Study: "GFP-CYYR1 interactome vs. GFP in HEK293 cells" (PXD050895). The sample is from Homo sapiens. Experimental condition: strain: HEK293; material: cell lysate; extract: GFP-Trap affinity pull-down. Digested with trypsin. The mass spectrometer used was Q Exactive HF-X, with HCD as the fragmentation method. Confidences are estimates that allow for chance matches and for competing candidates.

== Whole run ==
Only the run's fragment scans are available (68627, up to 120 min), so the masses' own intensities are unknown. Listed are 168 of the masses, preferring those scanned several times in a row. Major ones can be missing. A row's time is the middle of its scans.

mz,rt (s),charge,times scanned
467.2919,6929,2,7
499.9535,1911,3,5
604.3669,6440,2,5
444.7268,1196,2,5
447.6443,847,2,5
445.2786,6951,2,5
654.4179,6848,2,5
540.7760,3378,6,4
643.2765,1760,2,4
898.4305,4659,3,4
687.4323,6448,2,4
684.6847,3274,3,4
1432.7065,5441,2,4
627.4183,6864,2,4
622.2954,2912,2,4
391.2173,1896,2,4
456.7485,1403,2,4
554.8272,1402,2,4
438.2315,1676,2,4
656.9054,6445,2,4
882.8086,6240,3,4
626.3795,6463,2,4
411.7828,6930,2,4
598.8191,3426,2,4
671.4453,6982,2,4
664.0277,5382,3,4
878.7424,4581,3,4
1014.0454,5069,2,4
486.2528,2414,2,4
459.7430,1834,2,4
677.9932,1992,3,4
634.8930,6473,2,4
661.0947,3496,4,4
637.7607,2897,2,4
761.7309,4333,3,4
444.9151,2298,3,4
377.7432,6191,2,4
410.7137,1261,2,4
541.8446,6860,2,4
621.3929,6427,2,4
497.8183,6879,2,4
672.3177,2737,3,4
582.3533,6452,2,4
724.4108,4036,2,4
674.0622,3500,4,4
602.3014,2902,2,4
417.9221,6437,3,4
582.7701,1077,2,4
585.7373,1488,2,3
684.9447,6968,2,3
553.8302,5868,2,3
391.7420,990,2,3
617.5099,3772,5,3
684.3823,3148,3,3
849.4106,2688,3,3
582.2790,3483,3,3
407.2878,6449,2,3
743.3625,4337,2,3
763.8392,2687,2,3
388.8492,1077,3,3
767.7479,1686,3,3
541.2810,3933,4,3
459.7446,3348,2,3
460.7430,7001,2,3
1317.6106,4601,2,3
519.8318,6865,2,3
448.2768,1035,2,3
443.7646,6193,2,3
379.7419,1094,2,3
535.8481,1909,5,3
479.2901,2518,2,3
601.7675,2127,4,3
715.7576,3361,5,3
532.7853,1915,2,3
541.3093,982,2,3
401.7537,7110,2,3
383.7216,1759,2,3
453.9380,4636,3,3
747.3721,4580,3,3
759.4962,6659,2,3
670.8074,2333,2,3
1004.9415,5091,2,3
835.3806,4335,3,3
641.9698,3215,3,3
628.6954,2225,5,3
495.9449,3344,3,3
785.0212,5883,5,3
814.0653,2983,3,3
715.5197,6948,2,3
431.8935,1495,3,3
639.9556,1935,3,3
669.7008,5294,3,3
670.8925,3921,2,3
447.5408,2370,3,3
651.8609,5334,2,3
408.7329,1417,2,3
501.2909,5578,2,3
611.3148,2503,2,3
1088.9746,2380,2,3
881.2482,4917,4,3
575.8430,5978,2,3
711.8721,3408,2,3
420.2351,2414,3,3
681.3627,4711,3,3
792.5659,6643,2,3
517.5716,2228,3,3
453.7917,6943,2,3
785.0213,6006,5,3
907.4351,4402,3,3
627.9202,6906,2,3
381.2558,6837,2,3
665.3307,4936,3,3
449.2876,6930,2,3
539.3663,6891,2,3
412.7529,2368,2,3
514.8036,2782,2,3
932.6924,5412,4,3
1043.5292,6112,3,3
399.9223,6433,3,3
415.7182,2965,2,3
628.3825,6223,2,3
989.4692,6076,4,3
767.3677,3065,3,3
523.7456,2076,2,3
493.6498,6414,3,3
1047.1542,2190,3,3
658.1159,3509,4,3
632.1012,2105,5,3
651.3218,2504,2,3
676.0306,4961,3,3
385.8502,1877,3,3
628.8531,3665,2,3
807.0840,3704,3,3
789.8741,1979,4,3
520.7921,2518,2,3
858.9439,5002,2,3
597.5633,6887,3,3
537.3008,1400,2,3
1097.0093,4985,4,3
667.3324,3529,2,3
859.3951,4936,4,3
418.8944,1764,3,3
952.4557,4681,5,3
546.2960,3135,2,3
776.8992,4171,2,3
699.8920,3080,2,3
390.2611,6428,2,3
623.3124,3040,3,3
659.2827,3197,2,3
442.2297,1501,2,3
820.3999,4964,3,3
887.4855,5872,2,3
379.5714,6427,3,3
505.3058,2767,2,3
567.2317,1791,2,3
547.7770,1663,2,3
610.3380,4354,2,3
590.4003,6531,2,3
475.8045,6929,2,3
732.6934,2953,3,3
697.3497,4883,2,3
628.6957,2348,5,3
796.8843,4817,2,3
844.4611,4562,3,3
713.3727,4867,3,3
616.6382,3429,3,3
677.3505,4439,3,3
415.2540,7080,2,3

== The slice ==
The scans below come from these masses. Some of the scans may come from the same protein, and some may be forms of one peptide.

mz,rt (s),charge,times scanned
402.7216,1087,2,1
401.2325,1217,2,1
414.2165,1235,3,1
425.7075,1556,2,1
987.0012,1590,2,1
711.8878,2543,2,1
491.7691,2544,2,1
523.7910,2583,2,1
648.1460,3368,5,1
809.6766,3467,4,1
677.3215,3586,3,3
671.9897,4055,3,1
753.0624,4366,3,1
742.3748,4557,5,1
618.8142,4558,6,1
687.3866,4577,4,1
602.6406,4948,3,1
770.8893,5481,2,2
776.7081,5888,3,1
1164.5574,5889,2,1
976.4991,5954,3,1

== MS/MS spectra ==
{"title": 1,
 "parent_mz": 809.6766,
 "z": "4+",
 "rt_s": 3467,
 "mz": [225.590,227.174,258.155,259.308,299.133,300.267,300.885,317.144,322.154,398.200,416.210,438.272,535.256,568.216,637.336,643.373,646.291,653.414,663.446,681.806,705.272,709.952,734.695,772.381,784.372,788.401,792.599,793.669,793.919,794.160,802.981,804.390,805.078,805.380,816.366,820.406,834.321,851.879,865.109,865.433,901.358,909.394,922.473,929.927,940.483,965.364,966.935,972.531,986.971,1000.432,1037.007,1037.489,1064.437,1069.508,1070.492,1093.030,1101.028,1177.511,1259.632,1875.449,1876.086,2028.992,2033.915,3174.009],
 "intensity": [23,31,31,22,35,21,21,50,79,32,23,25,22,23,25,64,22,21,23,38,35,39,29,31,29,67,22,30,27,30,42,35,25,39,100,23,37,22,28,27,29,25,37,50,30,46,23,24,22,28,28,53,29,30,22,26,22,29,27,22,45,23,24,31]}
Rank 1: TNTVKVPKPIKVLDAPGGGSVLVMEHMDM[Oxidation]R [90%]
Protein: Ketosamine-3-kinase (FN3KRP, Q9HA64)
Peak identities:
ion	m/z
y15²⁺	816.366
y2	322.154
b6	643.373
b3	317.144
y7	965.364
b15²⁺	802.981
b13²⁺	709.952
y6	834.321
y5	705.272
b3-H2O	299.133
b4-H2O	398.200
y2-CH4SO	258.155
y15-CH4SO²⁺	784.372
y9	1177.511
y7-CH4SO	901.358
y8	1064.437
y8-CH4SO	1000.432
y24³⁺	865.109
y17²⁺	909.394
b4	416.210
int. PKPIKV	663.446
y4	568.216
y16²⁺	851.879
b12²⁺	653.414

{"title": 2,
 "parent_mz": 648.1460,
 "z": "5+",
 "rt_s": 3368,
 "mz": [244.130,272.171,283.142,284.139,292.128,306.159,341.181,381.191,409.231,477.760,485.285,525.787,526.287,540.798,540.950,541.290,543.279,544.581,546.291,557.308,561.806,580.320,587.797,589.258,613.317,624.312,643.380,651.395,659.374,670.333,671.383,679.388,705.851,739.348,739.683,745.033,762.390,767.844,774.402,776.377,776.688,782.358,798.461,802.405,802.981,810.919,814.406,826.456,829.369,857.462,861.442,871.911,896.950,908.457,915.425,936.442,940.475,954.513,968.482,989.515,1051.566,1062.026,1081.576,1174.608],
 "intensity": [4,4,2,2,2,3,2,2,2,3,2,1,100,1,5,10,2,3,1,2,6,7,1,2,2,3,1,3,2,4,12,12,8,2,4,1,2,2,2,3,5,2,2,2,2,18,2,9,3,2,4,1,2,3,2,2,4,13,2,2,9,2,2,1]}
Rank 1: TNTVKVPKPIKVLDAPGGGSVLVM[Oxidation]EHMDMR picked at isotope +1 [25%]; else TNTVKVPKPIKVLDAPGGGSVLVMEHM[Oxidation]DMR picked at isotope +1 [15%]; else none of these [60%]
Protein: Ketosamine-3-kinase (FN3KRP, Q9HA64), if the peptide is right
Peak identities (best match):
ion	m/z
y15³⁺	544.581
y2	306.159
y14²⁺	767.844
y9²⁺	589.258
b15²⁺	802.981
y13²⁺	739.348
b6	643.380

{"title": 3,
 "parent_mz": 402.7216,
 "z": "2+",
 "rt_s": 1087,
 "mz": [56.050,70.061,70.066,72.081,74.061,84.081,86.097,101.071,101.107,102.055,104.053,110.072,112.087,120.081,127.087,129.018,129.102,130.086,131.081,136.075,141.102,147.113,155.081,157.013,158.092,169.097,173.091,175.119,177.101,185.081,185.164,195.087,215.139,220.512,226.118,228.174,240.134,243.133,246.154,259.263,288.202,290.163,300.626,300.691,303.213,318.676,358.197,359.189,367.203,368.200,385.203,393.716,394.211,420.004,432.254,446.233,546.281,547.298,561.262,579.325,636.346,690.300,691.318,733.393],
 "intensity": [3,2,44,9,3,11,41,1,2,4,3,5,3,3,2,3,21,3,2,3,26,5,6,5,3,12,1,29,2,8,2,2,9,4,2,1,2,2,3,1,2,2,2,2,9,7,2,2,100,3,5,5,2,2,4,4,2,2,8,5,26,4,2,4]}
Rank 1: APGFEKR [99%]
Protein: Ketosamine-3-kinase (FN3KRP, Q9HA64)
Peak identities:
ion	m/z
y6²⁺	367.203
immonium P	70.066
y1	175.119
a2	141.102
y5	636.346
b2	169.097
immonium K-NH3	84.081
y2	303.213
y5²⁺	318.676
int. PG	155.081
y4	579.325
precursor-H2O²⁺	393.716
immonium E	102.055
y3	432.254
y6	733.393
immonium F	120.081
immonium R-NH3	112.087
y1-NH3	158.092
y4²⁺	290.163
int. PG-CO	127.087
b3	226.118
precursor-NH3²⁺	394.211
immonium K	101.107
y6-H2O²⁺	358.197

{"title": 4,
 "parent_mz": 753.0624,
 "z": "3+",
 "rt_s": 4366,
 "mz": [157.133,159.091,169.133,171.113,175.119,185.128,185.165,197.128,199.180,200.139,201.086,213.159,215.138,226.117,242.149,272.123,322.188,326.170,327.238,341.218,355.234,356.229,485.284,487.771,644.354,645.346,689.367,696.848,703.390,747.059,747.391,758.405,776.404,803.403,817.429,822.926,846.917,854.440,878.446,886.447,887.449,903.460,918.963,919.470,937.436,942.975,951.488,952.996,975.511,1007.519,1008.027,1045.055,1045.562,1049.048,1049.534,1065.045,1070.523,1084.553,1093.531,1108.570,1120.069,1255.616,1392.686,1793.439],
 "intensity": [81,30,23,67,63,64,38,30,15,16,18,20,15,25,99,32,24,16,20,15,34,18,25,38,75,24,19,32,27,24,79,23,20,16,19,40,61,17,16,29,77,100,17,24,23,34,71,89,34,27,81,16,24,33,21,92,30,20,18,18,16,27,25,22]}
Rank 1: KNLQEEIDALESRVESIQR [99%]
Protein: Prefoldin subunit 4 (PFDN4, Q9NQP4)
Peak identities:
ion	m/z
y18²⁺	1065.045
y17²⁺	1008.027
precursor-NH3³⁺	747.391
y15²⁺	887.449
y11²⁺	644.354
y16²⁺	951.488
y1	175.119
y14²⁺	822.926
y8²⁺	487.771
y16-NH3²⁺	942.975
b2-NH3	226.117
y4-H2O	485.284
precursor-H2O³⁺	747.059
y13²⁺	758.405
b3	356.229
y15-H2O²⁺	878.446

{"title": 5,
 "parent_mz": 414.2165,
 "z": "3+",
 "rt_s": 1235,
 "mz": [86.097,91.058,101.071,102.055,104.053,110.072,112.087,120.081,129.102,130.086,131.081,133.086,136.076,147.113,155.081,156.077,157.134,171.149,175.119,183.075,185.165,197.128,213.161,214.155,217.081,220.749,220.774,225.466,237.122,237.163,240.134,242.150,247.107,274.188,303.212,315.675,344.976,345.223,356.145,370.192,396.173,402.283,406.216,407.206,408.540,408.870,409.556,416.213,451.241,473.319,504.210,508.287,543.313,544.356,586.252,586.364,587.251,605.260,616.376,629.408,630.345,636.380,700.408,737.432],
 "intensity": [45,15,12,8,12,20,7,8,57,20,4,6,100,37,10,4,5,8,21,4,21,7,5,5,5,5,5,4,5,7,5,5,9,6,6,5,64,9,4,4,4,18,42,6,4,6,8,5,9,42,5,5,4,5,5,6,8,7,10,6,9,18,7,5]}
Rank 1: KEDMTYAVRK [99%]
Protein: Serine/arginine-rich splicing factor 1 (SRSF1, Q07955)
Peak identities:
ion	m/z
immonium Y	136.076
y1-H2O	129.102
y4	473.319
y1	147.113
y1-NH3	130.086
y5	636.380
y3	402.283
immonium M	104.053
immonium E	102.055
b5-H2O	587.251
y4²⁺	237.163
b5	605.260
immonium R-NH3	112.087
y2	303.212
b4	504.210
y6	737.432
b2-H2O	240.134
precursor-NH3³⁺	408.540
b3-NH3	356.145

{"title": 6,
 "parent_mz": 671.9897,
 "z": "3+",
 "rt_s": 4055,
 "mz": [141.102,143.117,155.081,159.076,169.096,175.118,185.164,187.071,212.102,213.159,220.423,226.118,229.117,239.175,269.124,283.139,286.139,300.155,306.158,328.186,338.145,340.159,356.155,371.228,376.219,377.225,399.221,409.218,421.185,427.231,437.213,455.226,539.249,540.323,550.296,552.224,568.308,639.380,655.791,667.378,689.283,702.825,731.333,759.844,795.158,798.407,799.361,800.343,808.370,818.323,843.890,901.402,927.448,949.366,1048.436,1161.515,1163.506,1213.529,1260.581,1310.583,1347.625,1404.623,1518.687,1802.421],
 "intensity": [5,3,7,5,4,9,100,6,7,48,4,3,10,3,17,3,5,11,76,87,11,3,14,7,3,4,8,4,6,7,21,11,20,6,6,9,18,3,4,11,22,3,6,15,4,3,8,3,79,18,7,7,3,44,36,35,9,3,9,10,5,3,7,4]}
Rank 1: VLDAPGGGSVLVMEHMDMR [99%]
Protein: Ketosamine-3-kinase (FN3KRP, Q9HA64)
Peak identities:
ion	m/z
a2	185.164
b3	328.186
y15²⁺	808.370
y2	306.158
b2	213.159
y7	949.366
y8	1048.436
y9	1161.515
y5	689.283
y6	818.323
int. PGGG	269.124
y14²⁺	759.844
int. PGGGS	356.155
int. PGGGSV	455.226
int. LDA	300.155
int. LD	229.117
y4	552.224
y1	175.118
y10	1260.581
b4	399.221
y15-H2O²⁺	799.361
y14	1518.687
y16²⁺	843.890
int. PG	155.081
int. PGG	212.102
y17²⁺	901.402
a4	371.228
y13²⁺	731.333
int. DA	187.071
y3	421.185
int. DA-CO	159.076
y11	1347.625
int. AP-CO	141.102
int. AP	169.096
int. APG	226.118
y12²⁺	702.825
int. APGG	283.139

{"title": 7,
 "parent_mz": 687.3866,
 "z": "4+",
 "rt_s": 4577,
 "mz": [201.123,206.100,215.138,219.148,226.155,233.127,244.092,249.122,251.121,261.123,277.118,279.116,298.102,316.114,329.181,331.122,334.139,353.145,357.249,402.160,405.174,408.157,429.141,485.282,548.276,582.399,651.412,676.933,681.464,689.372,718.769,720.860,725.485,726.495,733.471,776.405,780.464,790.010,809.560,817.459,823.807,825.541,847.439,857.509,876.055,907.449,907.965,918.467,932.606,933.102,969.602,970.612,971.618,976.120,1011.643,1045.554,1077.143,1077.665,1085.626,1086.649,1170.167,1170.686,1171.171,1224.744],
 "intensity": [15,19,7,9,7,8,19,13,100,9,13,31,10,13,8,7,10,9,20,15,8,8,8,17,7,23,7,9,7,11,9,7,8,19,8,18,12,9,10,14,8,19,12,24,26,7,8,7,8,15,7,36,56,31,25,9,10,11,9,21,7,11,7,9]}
Rank 1: MFEGEMASLTAILKTNTVKVPKPIK [99%]
Protein: Ketosamine-3-kinase (FN3KRP, Q9HA64)
Peak identities:
ion	m/z
a2	251.121
y18²⁺	976.120
b2	279.116
y16²⁺	876.055
y19²⁺	1011.643
y5	582.399
y3	357.249
y15²⁺	825.541
y17²⁺ 13C	933.102
int. EGE	316.114
y22³⁺	780.464
b19³⁺	689.372
int. FEG	334.139
y7	809.560
int. EGE-H2O	298.102
y20²⁺	1077.143
y12²⁺	676.933
y14²⁺	790.010
y11	1224.744
b3	408.157
y13²⁺	733.471
y17²⁺	932.606
y6	681.464

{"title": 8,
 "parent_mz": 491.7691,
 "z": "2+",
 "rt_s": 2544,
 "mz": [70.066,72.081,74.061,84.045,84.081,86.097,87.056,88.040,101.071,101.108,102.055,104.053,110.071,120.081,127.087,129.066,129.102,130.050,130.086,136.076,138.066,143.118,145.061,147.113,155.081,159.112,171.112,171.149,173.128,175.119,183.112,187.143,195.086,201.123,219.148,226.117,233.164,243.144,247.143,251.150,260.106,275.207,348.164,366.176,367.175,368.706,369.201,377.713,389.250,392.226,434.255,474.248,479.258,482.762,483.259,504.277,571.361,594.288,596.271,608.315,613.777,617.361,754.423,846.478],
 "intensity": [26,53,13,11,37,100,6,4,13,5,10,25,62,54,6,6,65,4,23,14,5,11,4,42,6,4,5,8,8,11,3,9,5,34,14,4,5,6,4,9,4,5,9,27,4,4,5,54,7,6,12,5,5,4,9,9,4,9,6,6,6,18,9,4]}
Rank 1: DLHLDNKK [99%]
Protein: Ketosamine-3-kinase (FN3KRP, Q9HA64)
Peak identities:
ion	m/z
immonium L/I	86.097
y1-H2O	129.102
immonium H	110.071
y6²⁺	377.713
y1	147.113
immonium K-NH3	84.081
a2	201.123
b3	366.176
y1-NH3	130.086
y5	617.361
y7²⁺	434.255
precursor-NH3²⁺	483.259
y6	754.423
y4	504.277
int. LH	251.150
b3-H2O	348.164
b5	594.288
y3	389.250
int. NK	243.144
immonium N	87.056
b4	479.258
immonium K	101.108
y2	275.207
y6-NH3²⁺	369.201
precursor-H2O²⁺	482.762
a1	88.040
y6-H2O²⁺	368.706

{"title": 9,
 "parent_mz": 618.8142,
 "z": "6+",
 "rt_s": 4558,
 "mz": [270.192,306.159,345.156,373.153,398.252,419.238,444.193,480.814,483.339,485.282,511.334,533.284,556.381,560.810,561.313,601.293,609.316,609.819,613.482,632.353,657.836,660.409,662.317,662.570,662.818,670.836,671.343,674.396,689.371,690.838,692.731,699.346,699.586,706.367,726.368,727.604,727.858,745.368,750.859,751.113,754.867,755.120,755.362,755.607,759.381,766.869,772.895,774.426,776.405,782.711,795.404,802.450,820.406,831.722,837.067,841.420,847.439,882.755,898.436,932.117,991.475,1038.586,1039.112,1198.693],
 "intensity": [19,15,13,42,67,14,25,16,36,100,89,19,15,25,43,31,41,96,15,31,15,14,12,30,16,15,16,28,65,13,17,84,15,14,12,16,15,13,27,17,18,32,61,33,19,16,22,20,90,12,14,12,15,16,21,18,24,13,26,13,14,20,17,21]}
Rank 1: RLQLYQLFHYLNHWNHFGSGYRGSSLNIMR [99%]
Protein: Ketosamine-3-kinase (FN3KRP, Q9HA64)
Peak identities:
ion	m/z
b4	511.334
y13²⁺	699.346
b3	398.252
a4	483.339
b5	674.396
y16²⁺	898.436
y14²⁺	772.895
y21³⁺	837.067
b2	270.192
y4	533.284
y15²⁺	841.420
y12-NH3²⁺ 13C	662.818
y12²⁺ 13C	671.343
y2	306.159
y12²⁺	670.836
y17²⁺	991.475
y3	419.238
y22³⁺	882.755
y13-NH3²⁺	690.838
y20³⁺	782.711
b6	802.450
y12-NH3²⁺	662.317

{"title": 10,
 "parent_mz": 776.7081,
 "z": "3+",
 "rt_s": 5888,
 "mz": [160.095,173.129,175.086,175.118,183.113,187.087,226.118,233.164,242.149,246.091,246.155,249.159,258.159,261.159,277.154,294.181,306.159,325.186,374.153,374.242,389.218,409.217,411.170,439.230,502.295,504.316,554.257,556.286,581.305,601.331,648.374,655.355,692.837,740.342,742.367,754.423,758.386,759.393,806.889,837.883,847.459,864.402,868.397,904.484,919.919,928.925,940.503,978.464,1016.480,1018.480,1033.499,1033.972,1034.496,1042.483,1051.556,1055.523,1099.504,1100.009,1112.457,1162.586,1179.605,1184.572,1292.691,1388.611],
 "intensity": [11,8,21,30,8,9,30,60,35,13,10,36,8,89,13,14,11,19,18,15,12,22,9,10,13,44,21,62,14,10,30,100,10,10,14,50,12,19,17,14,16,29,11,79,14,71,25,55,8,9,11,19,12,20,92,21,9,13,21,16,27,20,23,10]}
Rank 1: YLPQVNDWQEDWVVFYAR [99%]
Protein: Ketosamine-3-kinase (FN3KRP, Q9HA64)
Peak identities:
ion	m/z
y5	655.355
y4	556.286
y6	754.423
a2	249.159
y1	175.118
y7	940.503
y3	409.217
int. PQVND	554.257
y8	1055.523
y9	1184.572
int. PQV	325.186
b2	277.154
b5	601.331
b11	1388.611
int. PQVN	439.230
y2	246.155
b8	1016.480

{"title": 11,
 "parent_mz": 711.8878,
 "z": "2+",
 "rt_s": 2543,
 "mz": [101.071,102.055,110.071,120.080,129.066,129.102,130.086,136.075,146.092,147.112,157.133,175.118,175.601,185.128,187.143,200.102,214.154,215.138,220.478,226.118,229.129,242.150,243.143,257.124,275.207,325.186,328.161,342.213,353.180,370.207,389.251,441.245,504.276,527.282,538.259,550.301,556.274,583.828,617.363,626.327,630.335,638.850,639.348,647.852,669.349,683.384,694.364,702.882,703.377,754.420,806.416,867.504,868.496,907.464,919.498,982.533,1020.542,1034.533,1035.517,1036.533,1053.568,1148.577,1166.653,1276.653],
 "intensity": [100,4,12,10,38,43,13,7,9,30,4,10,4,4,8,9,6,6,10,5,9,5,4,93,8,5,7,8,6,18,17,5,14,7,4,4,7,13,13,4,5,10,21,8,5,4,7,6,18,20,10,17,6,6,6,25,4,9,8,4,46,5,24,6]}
Relative to scan 8, the neutral mass is about 440.24 Da heavier. Recurring here: scan 8's y1, y2, y3, y4, y5 and y6. Shifted by that mass: that scan's b3 to 806.416 (b8 here), b4 to 919.498 (b9 here), b5 to 1034.533 (b10 here).
Rank 1: GAQLADLHLDNKK [99%]
Protein: Ketosamine-3-kinase (FN3KRP, Q9HA64)
Peak identities:
ion	m/z
a2	101.071
b3	257.124
y9	1053.568
y1-H2O	129.102
b2	129.066
y1	147.112
y8	982.533
y10	1166.653
y11-NH3²⁺	639.348
y6	754.420
b4	370.207
precursor-NH3²⁺	703.377
y7	867.504
y3	389.251
y4	504.276
y5	617.363
y1-NH3	130.086
y10²⁺	583.828
immonium H	110.071
y11-H2O²⁺	638.850
b8	806.416
int. AQ	200.102
b10	1034.533
a3	229.129
y11²⁺	647.852
a4	342.213
y2	275.207
b6	556.274
y9²⁺	527.282
precursor-H2O²⁺	702.882
b4-NH3	353.180
int. QL-CO	214.154
b9	919.498
b12	1276.653
b11	1148.577
int. QL	242.150
b5	441.245
b7	669.349
b6-H2O	538.259
int. LA-CO	157.133
y9-NH3	1036.533
int. NK	243.143
y12²⁺	683.384
int. LA	185.128

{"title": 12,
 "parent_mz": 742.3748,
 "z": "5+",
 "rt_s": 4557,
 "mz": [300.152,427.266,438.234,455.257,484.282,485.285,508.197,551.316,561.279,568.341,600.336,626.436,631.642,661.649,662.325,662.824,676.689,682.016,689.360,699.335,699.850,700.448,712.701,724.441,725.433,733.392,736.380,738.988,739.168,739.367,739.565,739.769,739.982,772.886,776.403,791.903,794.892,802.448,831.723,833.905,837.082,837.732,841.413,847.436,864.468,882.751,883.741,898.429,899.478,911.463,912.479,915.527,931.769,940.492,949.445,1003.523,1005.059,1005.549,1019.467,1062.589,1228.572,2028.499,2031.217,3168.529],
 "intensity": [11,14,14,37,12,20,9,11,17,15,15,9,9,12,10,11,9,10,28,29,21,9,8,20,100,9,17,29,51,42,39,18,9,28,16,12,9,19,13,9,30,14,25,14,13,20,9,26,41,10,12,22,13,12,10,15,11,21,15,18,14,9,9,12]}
Same neutral mass as scan 9, in a different charge state and at about the same time. Shared peaks include that scan's b6, y13²⁺, y14²⁺, y15²⁺, y16²⁺, y21³⁺ and y22³⁺.
Rank 1: RLQLYQLFHYLNHWNHFGSGYRGSSLNIMR [90%]
Protein: Ketosamine-3-kinase (FN3KRP, Q9HA64)
Peak identities:
ion	m/z
y21³⁺	837.082
y13²⁺	699.335
y14²⁺	772.886
y16²⁺	898.429
y15²⁺	841.413
b7	915.527
y22³⁺	882.751
b6	802.448
b8	1062.589
y15³⁺	561.279
b9²⁺	600.336
y23³⁺	931.769
y12-NH3²⁺ 13C	662.824
y12-NH3²⁺	662.325
y6	733.392

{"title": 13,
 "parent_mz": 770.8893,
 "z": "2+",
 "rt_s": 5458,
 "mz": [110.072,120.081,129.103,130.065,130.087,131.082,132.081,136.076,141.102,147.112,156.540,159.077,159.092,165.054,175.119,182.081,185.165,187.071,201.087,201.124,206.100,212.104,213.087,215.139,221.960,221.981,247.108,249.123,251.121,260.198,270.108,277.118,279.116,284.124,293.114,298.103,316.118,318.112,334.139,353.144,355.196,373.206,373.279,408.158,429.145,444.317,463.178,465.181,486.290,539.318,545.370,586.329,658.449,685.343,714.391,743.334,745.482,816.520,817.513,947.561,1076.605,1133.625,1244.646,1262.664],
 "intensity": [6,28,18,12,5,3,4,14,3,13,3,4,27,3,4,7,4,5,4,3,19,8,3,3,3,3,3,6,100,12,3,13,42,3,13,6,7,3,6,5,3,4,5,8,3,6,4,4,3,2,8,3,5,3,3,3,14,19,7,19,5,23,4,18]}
Rank 1: MFEGEMASLTAILK [99%]
Protein: Ketosamine-3-kinase (FN3KRP, Q9HA64)
Peak identities:
ion	m/z
a2	251.121
b2	279.116
immonium F	120.081
y11	1133.625
y9	947.561
y8	816.520
y1-H2O	129.103
y12	1262.664
y7	745.482
int. FE	277.118
y1	147.112
y2	260.198
b3	408.158
y5	545.370
int. FEG	334.139
int. FE-CO	249.123
y4	444.317
y3	373.279
y10	1076.605
int. EG	187.071
y1-NH3	130.087
y6	658.449
int. AS	159.077
b4	465.181
y12-H2O	1244.646
int. ASLT	373.206
int. LT	215.139
int. GEM	318.112
int. AS-CO	131.082
int. SL	201.124

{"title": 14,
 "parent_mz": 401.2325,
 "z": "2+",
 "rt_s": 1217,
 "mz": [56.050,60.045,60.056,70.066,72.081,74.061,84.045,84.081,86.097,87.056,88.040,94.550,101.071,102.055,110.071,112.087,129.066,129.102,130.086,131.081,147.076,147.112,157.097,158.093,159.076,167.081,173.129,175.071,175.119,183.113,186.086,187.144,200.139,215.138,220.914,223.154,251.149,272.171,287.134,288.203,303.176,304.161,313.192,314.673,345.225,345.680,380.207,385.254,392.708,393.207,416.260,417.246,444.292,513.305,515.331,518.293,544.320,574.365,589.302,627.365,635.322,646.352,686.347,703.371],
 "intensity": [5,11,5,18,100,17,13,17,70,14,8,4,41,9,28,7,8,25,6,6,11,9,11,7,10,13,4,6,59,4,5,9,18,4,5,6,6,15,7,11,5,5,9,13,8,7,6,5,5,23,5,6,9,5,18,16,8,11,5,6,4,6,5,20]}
Rank 1: TGQAVAVR [99%]
Protein: C-terminal-binding protein 2 (CTBP2, P56545)
Peak identities:
ion	m/z
immonium V	72.081
y1	175.119
immonium Q	101.071
y5	515.331
a1	74.061
immonium Q-NH3	84.045
b2	159.076
y4	444.292
y3	345.225
immonium R-NH3	112.087
y1-NH3	158.093
b3	287.134
a2	131.081

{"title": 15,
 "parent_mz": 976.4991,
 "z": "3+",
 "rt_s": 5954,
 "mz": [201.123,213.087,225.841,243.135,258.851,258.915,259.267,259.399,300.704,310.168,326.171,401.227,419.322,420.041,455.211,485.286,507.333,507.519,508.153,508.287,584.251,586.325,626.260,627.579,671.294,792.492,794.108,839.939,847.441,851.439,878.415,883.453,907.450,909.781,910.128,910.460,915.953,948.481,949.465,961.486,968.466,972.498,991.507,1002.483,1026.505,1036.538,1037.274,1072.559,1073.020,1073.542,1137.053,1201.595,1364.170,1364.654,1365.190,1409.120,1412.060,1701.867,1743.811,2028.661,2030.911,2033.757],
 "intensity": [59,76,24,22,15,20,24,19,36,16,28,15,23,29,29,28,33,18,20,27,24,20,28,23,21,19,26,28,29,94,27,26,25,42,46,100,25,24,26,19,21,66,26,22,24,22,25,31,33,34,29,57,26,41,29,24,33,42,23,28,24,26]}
Rank 1: VTPDIEESLLEPENEKILDILGETCK [90%]
Protein: Scaffold attachment factor B2 (SAFB2, Q14151)
Peak identities:
ion	m/z
y15²⁺	851.439
y17²⁺	972.498
b2	201.123
y21²⁺	1201.595
y15	1701.867
y19²⁺	1072.559
int. PDIE	455.211
int. PDI	326.171
y8	878.415
y9	991.507
y24²⁺	1364.170
y16²⁺	915.953
y16-NH3²⁺	907.450
int. PDIEE	584.251

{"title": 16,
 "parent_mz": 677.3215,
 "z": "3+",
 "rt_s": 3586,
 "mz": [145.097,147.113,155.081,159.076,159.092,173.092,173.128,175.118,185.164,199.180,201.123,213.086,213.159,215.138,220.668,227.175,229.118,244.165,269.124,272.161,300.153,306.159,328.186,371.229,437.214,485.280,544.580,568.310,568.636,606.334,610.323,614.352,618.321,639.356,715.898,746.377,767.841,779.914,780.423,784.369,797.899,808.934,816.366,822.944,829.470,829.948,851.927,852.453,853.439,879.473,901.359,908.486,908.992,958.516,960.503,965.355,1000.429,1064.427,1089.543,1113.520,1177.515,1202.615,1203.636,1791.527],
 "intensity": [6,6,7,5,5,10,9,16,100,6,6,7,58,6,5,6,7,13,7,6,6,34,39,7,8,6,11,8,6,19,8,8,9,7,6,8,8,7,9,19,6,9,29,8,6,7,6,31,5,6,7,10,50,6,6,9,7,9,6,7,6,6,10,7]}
Against scan 6, this peptide measures about 16.00 Da heavier. Shared peaks include that scan's b2, b3, y1 and y2. Shifted by that mass, divided by the ion's charge: scan 6's y7 to 965.355, y8 to 1064.427, y9 to 1177.515, y14²⁺ to 767.841, y15²⁺ to 816.366.
Rank 1: VLDAPGGGSVLVM[Oxidation]EHMDMR [60%]; else VLDAPGGGSVLVMEHM[Oxidation]DMR [35%]
Protein: Ketosamine-3-kinase (FN3KRP, Q9HA64)
Peak identities (best match):
ion	m/z
a2	185.164
b2	213.159
b3	328.186
y2	306.159
y15²⁺	816.366
y15-CH4SO²⁺	784.369
y1	175.118
y8	1064.427
y7	965.355
y14²⁺	767.841
b7	610.323
int. PG	155.081
y8-CH4SO	1000.429
int. PGGG	269.124
y9-CH4SO	1113.520
y7-CH4SO	901.359
int. LD	229.118
int. LD-CO	201.123
y9	1177.515
int. LDA	300.153
b10	853.439

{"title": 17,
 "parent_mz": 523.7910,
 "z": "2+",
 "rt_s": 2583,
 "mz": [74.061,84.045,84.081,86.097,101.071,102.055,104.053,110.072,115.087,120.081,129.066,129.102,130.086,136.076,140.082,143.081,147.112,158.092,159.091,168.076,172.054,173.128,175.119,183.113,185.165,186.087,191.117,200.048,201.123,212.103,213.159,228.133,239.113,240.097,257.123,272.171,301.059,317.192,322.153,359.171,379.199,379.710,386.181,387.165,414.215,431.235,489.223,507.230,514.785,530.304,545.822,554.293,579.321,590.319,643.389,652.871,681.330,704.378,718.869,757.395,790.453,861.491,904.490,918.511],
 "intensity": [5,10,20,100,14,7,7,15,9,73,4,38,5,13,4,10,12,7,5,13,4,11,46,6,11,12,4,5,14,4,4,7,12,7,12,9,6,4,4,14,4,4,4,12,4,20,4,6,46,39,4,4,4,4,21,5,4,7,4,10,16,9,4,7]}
Rank 1: QGAFLVNAAR [99%]
Protein: C-terminal-binding protein 2 (CTBP2, P56545)
Peak identities:
ion	m/z
immonium L/I	86.097
immonium F	120.081
y1	175.119
precursor-H2O²⁺	514.785
y5	530.304
y6	643.389
y4	431.235
y7	790.453
a1	101.071
b2-H2O	168.076
b3	257.123
b4-NH3	387.165
b3-H2O	239.113
b2	186.087
int. LV-CO	185.165
immonium Q-NH3	84.045
int. AA	143.081
y8	861.491
int. AA-CO	115.087
b3-NH3	240.097
a2	158.092
y9	918.511
y3	317.192
int. LV	213.159
int. GA	129.066
b4-H2O	386.181

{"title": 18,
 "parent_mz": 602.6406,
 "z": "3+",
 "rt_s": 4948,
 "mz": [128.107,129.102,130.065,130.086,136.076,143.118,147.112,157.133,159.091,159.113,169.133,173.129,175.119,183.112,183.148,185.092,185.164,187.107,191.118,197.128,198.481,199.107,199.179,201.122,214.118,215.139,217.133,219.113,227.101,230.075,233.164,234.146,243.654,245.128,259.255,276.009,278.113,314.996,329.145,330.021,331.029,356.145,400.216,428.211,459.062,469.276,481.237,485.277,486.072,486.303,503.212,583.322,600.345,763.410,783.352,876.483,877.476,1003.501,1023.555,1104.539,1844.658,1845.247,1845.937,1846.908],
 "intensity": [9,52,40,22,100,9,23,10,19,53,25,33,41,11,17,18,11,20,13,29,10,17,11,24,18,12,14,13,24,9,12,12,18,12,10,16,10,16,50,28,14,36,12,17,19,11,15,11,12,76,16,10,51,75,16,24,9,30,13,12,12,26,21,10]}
Rank 1: VNDVPEEFLYNPLTR [99%]
Protein: Protein transport protein Sec24A (SEC24A, O95486)
Peak identities:
ion	m/z
immonium Y	136.076
y4	486.303
y6	763.410
y5	600.345
b3	329.145
y1	175.119
int. PEE	356.145
y7	876.483
y4²⁺	243.654
b2	214.118
b4	428.211
int. PEEF	503.212
b7	783.352
y8	1023.555
a4	400.216
y4-NH3	469.276
y5-NH3	583.322

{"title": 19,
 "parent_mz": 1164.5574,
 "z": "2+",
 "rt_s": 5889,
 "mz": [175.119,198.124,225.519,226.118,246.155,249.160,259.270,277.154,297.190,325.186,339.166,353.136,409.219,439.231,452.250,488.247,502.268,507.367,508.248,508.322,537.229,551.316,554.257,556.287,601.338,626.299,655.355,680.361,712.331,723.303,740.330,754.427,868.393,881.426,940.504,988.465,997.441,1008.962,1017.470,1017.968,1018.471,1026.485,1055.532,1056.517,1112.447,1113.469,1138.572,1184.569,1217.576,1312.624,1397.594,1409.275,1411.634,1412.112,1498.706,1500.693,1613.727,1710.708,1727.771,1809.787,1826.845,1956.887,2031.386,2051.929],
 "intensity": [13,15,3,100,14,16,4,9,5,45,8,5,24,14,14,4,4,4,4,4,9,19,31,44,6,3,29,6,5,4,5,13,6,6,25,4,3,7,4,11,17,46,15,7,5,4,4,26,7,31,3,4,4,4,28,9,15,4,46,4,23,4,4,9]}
Same neutral mass as scan 10, in a different charge state and at about the same time. Shared peaks include that scan's y2, y3, y4, y5, y6, y7, y8 and y9.
Rank 1: YLPQVNDWQEDWVVFYAR [99%]
Protein: Ketosamine-3-kinase (FN3KRP, Q9HA64)
Peak identities:
ion	m/z
int. PQ	226.118
y16²⁺	1026.485
y13	1727.771
int. PQV	325.186
y4	556.287
y10	1312.624
int. PQVND	554.257
y5	655.355
y11	1498.706
y9	1184.569
y7	940.504
y3	409.219
y14	1826.845
y16-NH3²⁺ 13C	1018.471
a2	249.160
y12	1613.727
y8	1055.532
int. PQ-CO	198.124
int. PQVN	439.231
y2	246.155
y1	175.119
y6	754.427
y16-NH3²⁺	1017.968
y16	2051.929
b2	277.154
b5	601.338
int. PQVNDW	740.330
y16-H2O²⁺	1017.470
b4	502.268

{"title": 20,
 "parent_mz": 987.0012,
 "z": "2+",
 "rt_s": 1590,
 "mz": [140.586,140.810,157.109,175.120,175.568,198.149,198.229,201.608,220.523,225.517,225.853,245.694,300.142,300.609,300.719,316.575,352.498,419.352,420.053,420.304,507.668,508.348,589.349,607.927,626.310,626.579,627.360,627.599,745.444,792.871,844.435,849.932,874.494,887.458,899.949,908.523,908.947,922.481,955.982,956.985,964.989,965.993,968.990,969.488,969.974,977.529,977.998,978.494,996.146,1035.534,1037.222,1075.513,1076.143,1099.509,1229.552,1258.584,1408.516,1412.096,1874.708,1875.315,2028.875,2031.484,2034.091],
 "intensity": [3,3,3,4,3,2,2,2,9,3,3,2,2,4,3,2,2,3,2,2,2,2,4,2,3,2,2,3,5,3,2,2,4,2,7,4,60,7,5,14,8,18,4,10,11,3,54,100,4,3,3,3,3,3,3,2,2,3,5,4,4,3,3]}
Rank 1: EAGTVGRGGGQEERPFVAR [90%]
Protein: Ketosamine-3-kinase (FN3KRP, Q9HA64)
Peak identities:
ion	m/z
precursor-NH3²⁺	978.494
precursor-H2O²⁺	977.998
y18²⁺	922.481
b18²⁺	899.949
y6	745.444
y7	874.494
y1	175.120
y5	589.349
b12	1099.509
y1-H2O	157.109
y16-NH3²⁺	849.932

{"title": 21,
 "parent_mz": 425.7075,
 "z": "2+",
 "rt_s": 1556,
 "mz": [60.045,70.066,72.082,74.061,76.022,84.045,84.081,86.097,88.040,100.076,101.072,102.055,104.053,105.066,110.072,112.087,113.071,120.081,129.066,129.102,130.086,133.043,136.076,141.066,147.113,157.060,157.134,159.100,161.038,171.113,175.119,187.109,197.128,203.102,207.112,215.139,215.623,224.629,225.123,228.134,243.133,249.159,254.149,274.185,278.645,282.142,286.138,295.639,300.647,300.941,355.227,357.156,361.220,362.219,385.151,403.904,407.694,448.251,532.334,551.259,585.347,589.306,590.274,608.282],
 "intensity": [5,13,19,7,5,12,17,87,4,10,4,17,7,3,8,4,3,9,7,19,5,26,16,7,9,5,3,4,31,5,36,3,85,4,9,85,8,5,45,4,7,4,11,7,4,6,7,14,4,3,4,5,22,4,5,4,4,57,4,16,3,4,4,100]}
Rank 1: ELGCSSVR [99%]
Protein: Ketosamine-3-kinase (FN3KRP, Q9HA64)
Peak identities:
ion	m/z
y6	608.282
immonium L/I	86.097
a2	215.139
y4	448.251
b2-H2O	225.123
y1	175.119
int. GC	161.038
int. GC-CO	133.043
y3	361.220
immonium V	72.082
a1	102.055
y5	551.259
y6-H2O²⁺	295.639
immonium E-H2O	84.045
y4-H2O²⁺	215.623
y2	274.185
b2	243.133
b3-H2O	282.142
b4-H2O	385.151
y4²⁺	224.629
int. LG	171.113
immonium S	60.045
immonium R-NH3	112.087
y6-H2O	590.274
int. SV	187.109

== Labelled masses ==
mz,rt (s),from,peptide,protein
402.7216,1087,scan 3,APGFEKR,FN3KRP
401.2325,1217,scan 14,TGQAVAVR,CTBP2
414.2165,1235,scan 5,KEDMTYAVRK,SRSF1
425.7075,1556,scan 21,ELGCSSVR,FN3KRP
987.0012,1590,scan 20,EAGTVGRGGGQEERPFVAR,FN3KRP
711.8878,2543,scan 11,GAQLADLHLDNKK,FN3KRP
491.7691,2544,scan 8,DLHLDNKK,FN3KRP
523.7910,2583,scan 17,QGAFLVNAAR,CTBP2
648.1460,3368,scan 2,TNTVKVPKPIKVLDAPGGGSVLVM[Oxidation]EHMDMR picked at isotope +1 (only a guess),"FN3KRP, if the peptide is right"
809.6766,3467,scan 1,TNTVKVPKPIKVLDAPGGGSVLVMEHMDM[Oxidation]R,FN3KRP
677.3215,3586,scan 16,VLDAPGGGSVLVM[Oxidation]EHMDMR (site uncertain),FN3KRP
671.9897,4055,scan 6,VLDAPGGGSVLVMEHMDMR,FN3KRP
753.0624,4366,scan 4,KNLQEEIDALESRVESIQR,PFDN4
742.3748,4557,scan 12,RLQLYQLFHYLNHWNHFGSGYRGSSLNIMR,FN3KRP
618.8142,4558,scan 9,RLQLYQLFHYLNHWNHFGSGYRGSSLNIMR,FN3KRP
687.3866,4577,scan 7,MFEGEMASLTAILKTNTVKVPKPIK,FN3KRP
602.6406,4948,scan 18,VNDVPEEFLYNPLTR,SEC24A
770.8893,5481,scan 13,MFEGEMASLTAILK,FN3KRP
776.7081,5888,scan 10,YLPQVNDWQEDWVVFYAR,FN3KRP
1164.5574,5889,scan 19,YLPQVNDWQEDWVVFYAR,FN3KRP
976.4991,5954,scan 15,VTPDIEESLLEPENEKILDILGETCK,SAFB2

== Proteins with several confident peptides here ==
- Scans 1, 3, 6, 7, 8, 9, 10, 11, 12, 13, 16, 19, 20 and 21: 11 peptides of Ketosamine-3-kinase (FN3KRP, Q9HA64). These scans cover residues 8-15, 51-94, 104-116, 124-142, 153-170 and 270-305 of its 309 residues. Scan 2 may belong here too.
- Scans 14 and 17: 2 peptides of C-terminal-binding protein 2 (CTBP2, P56545). These scans cover residues 191-198 and 263-272 of its 445 residues.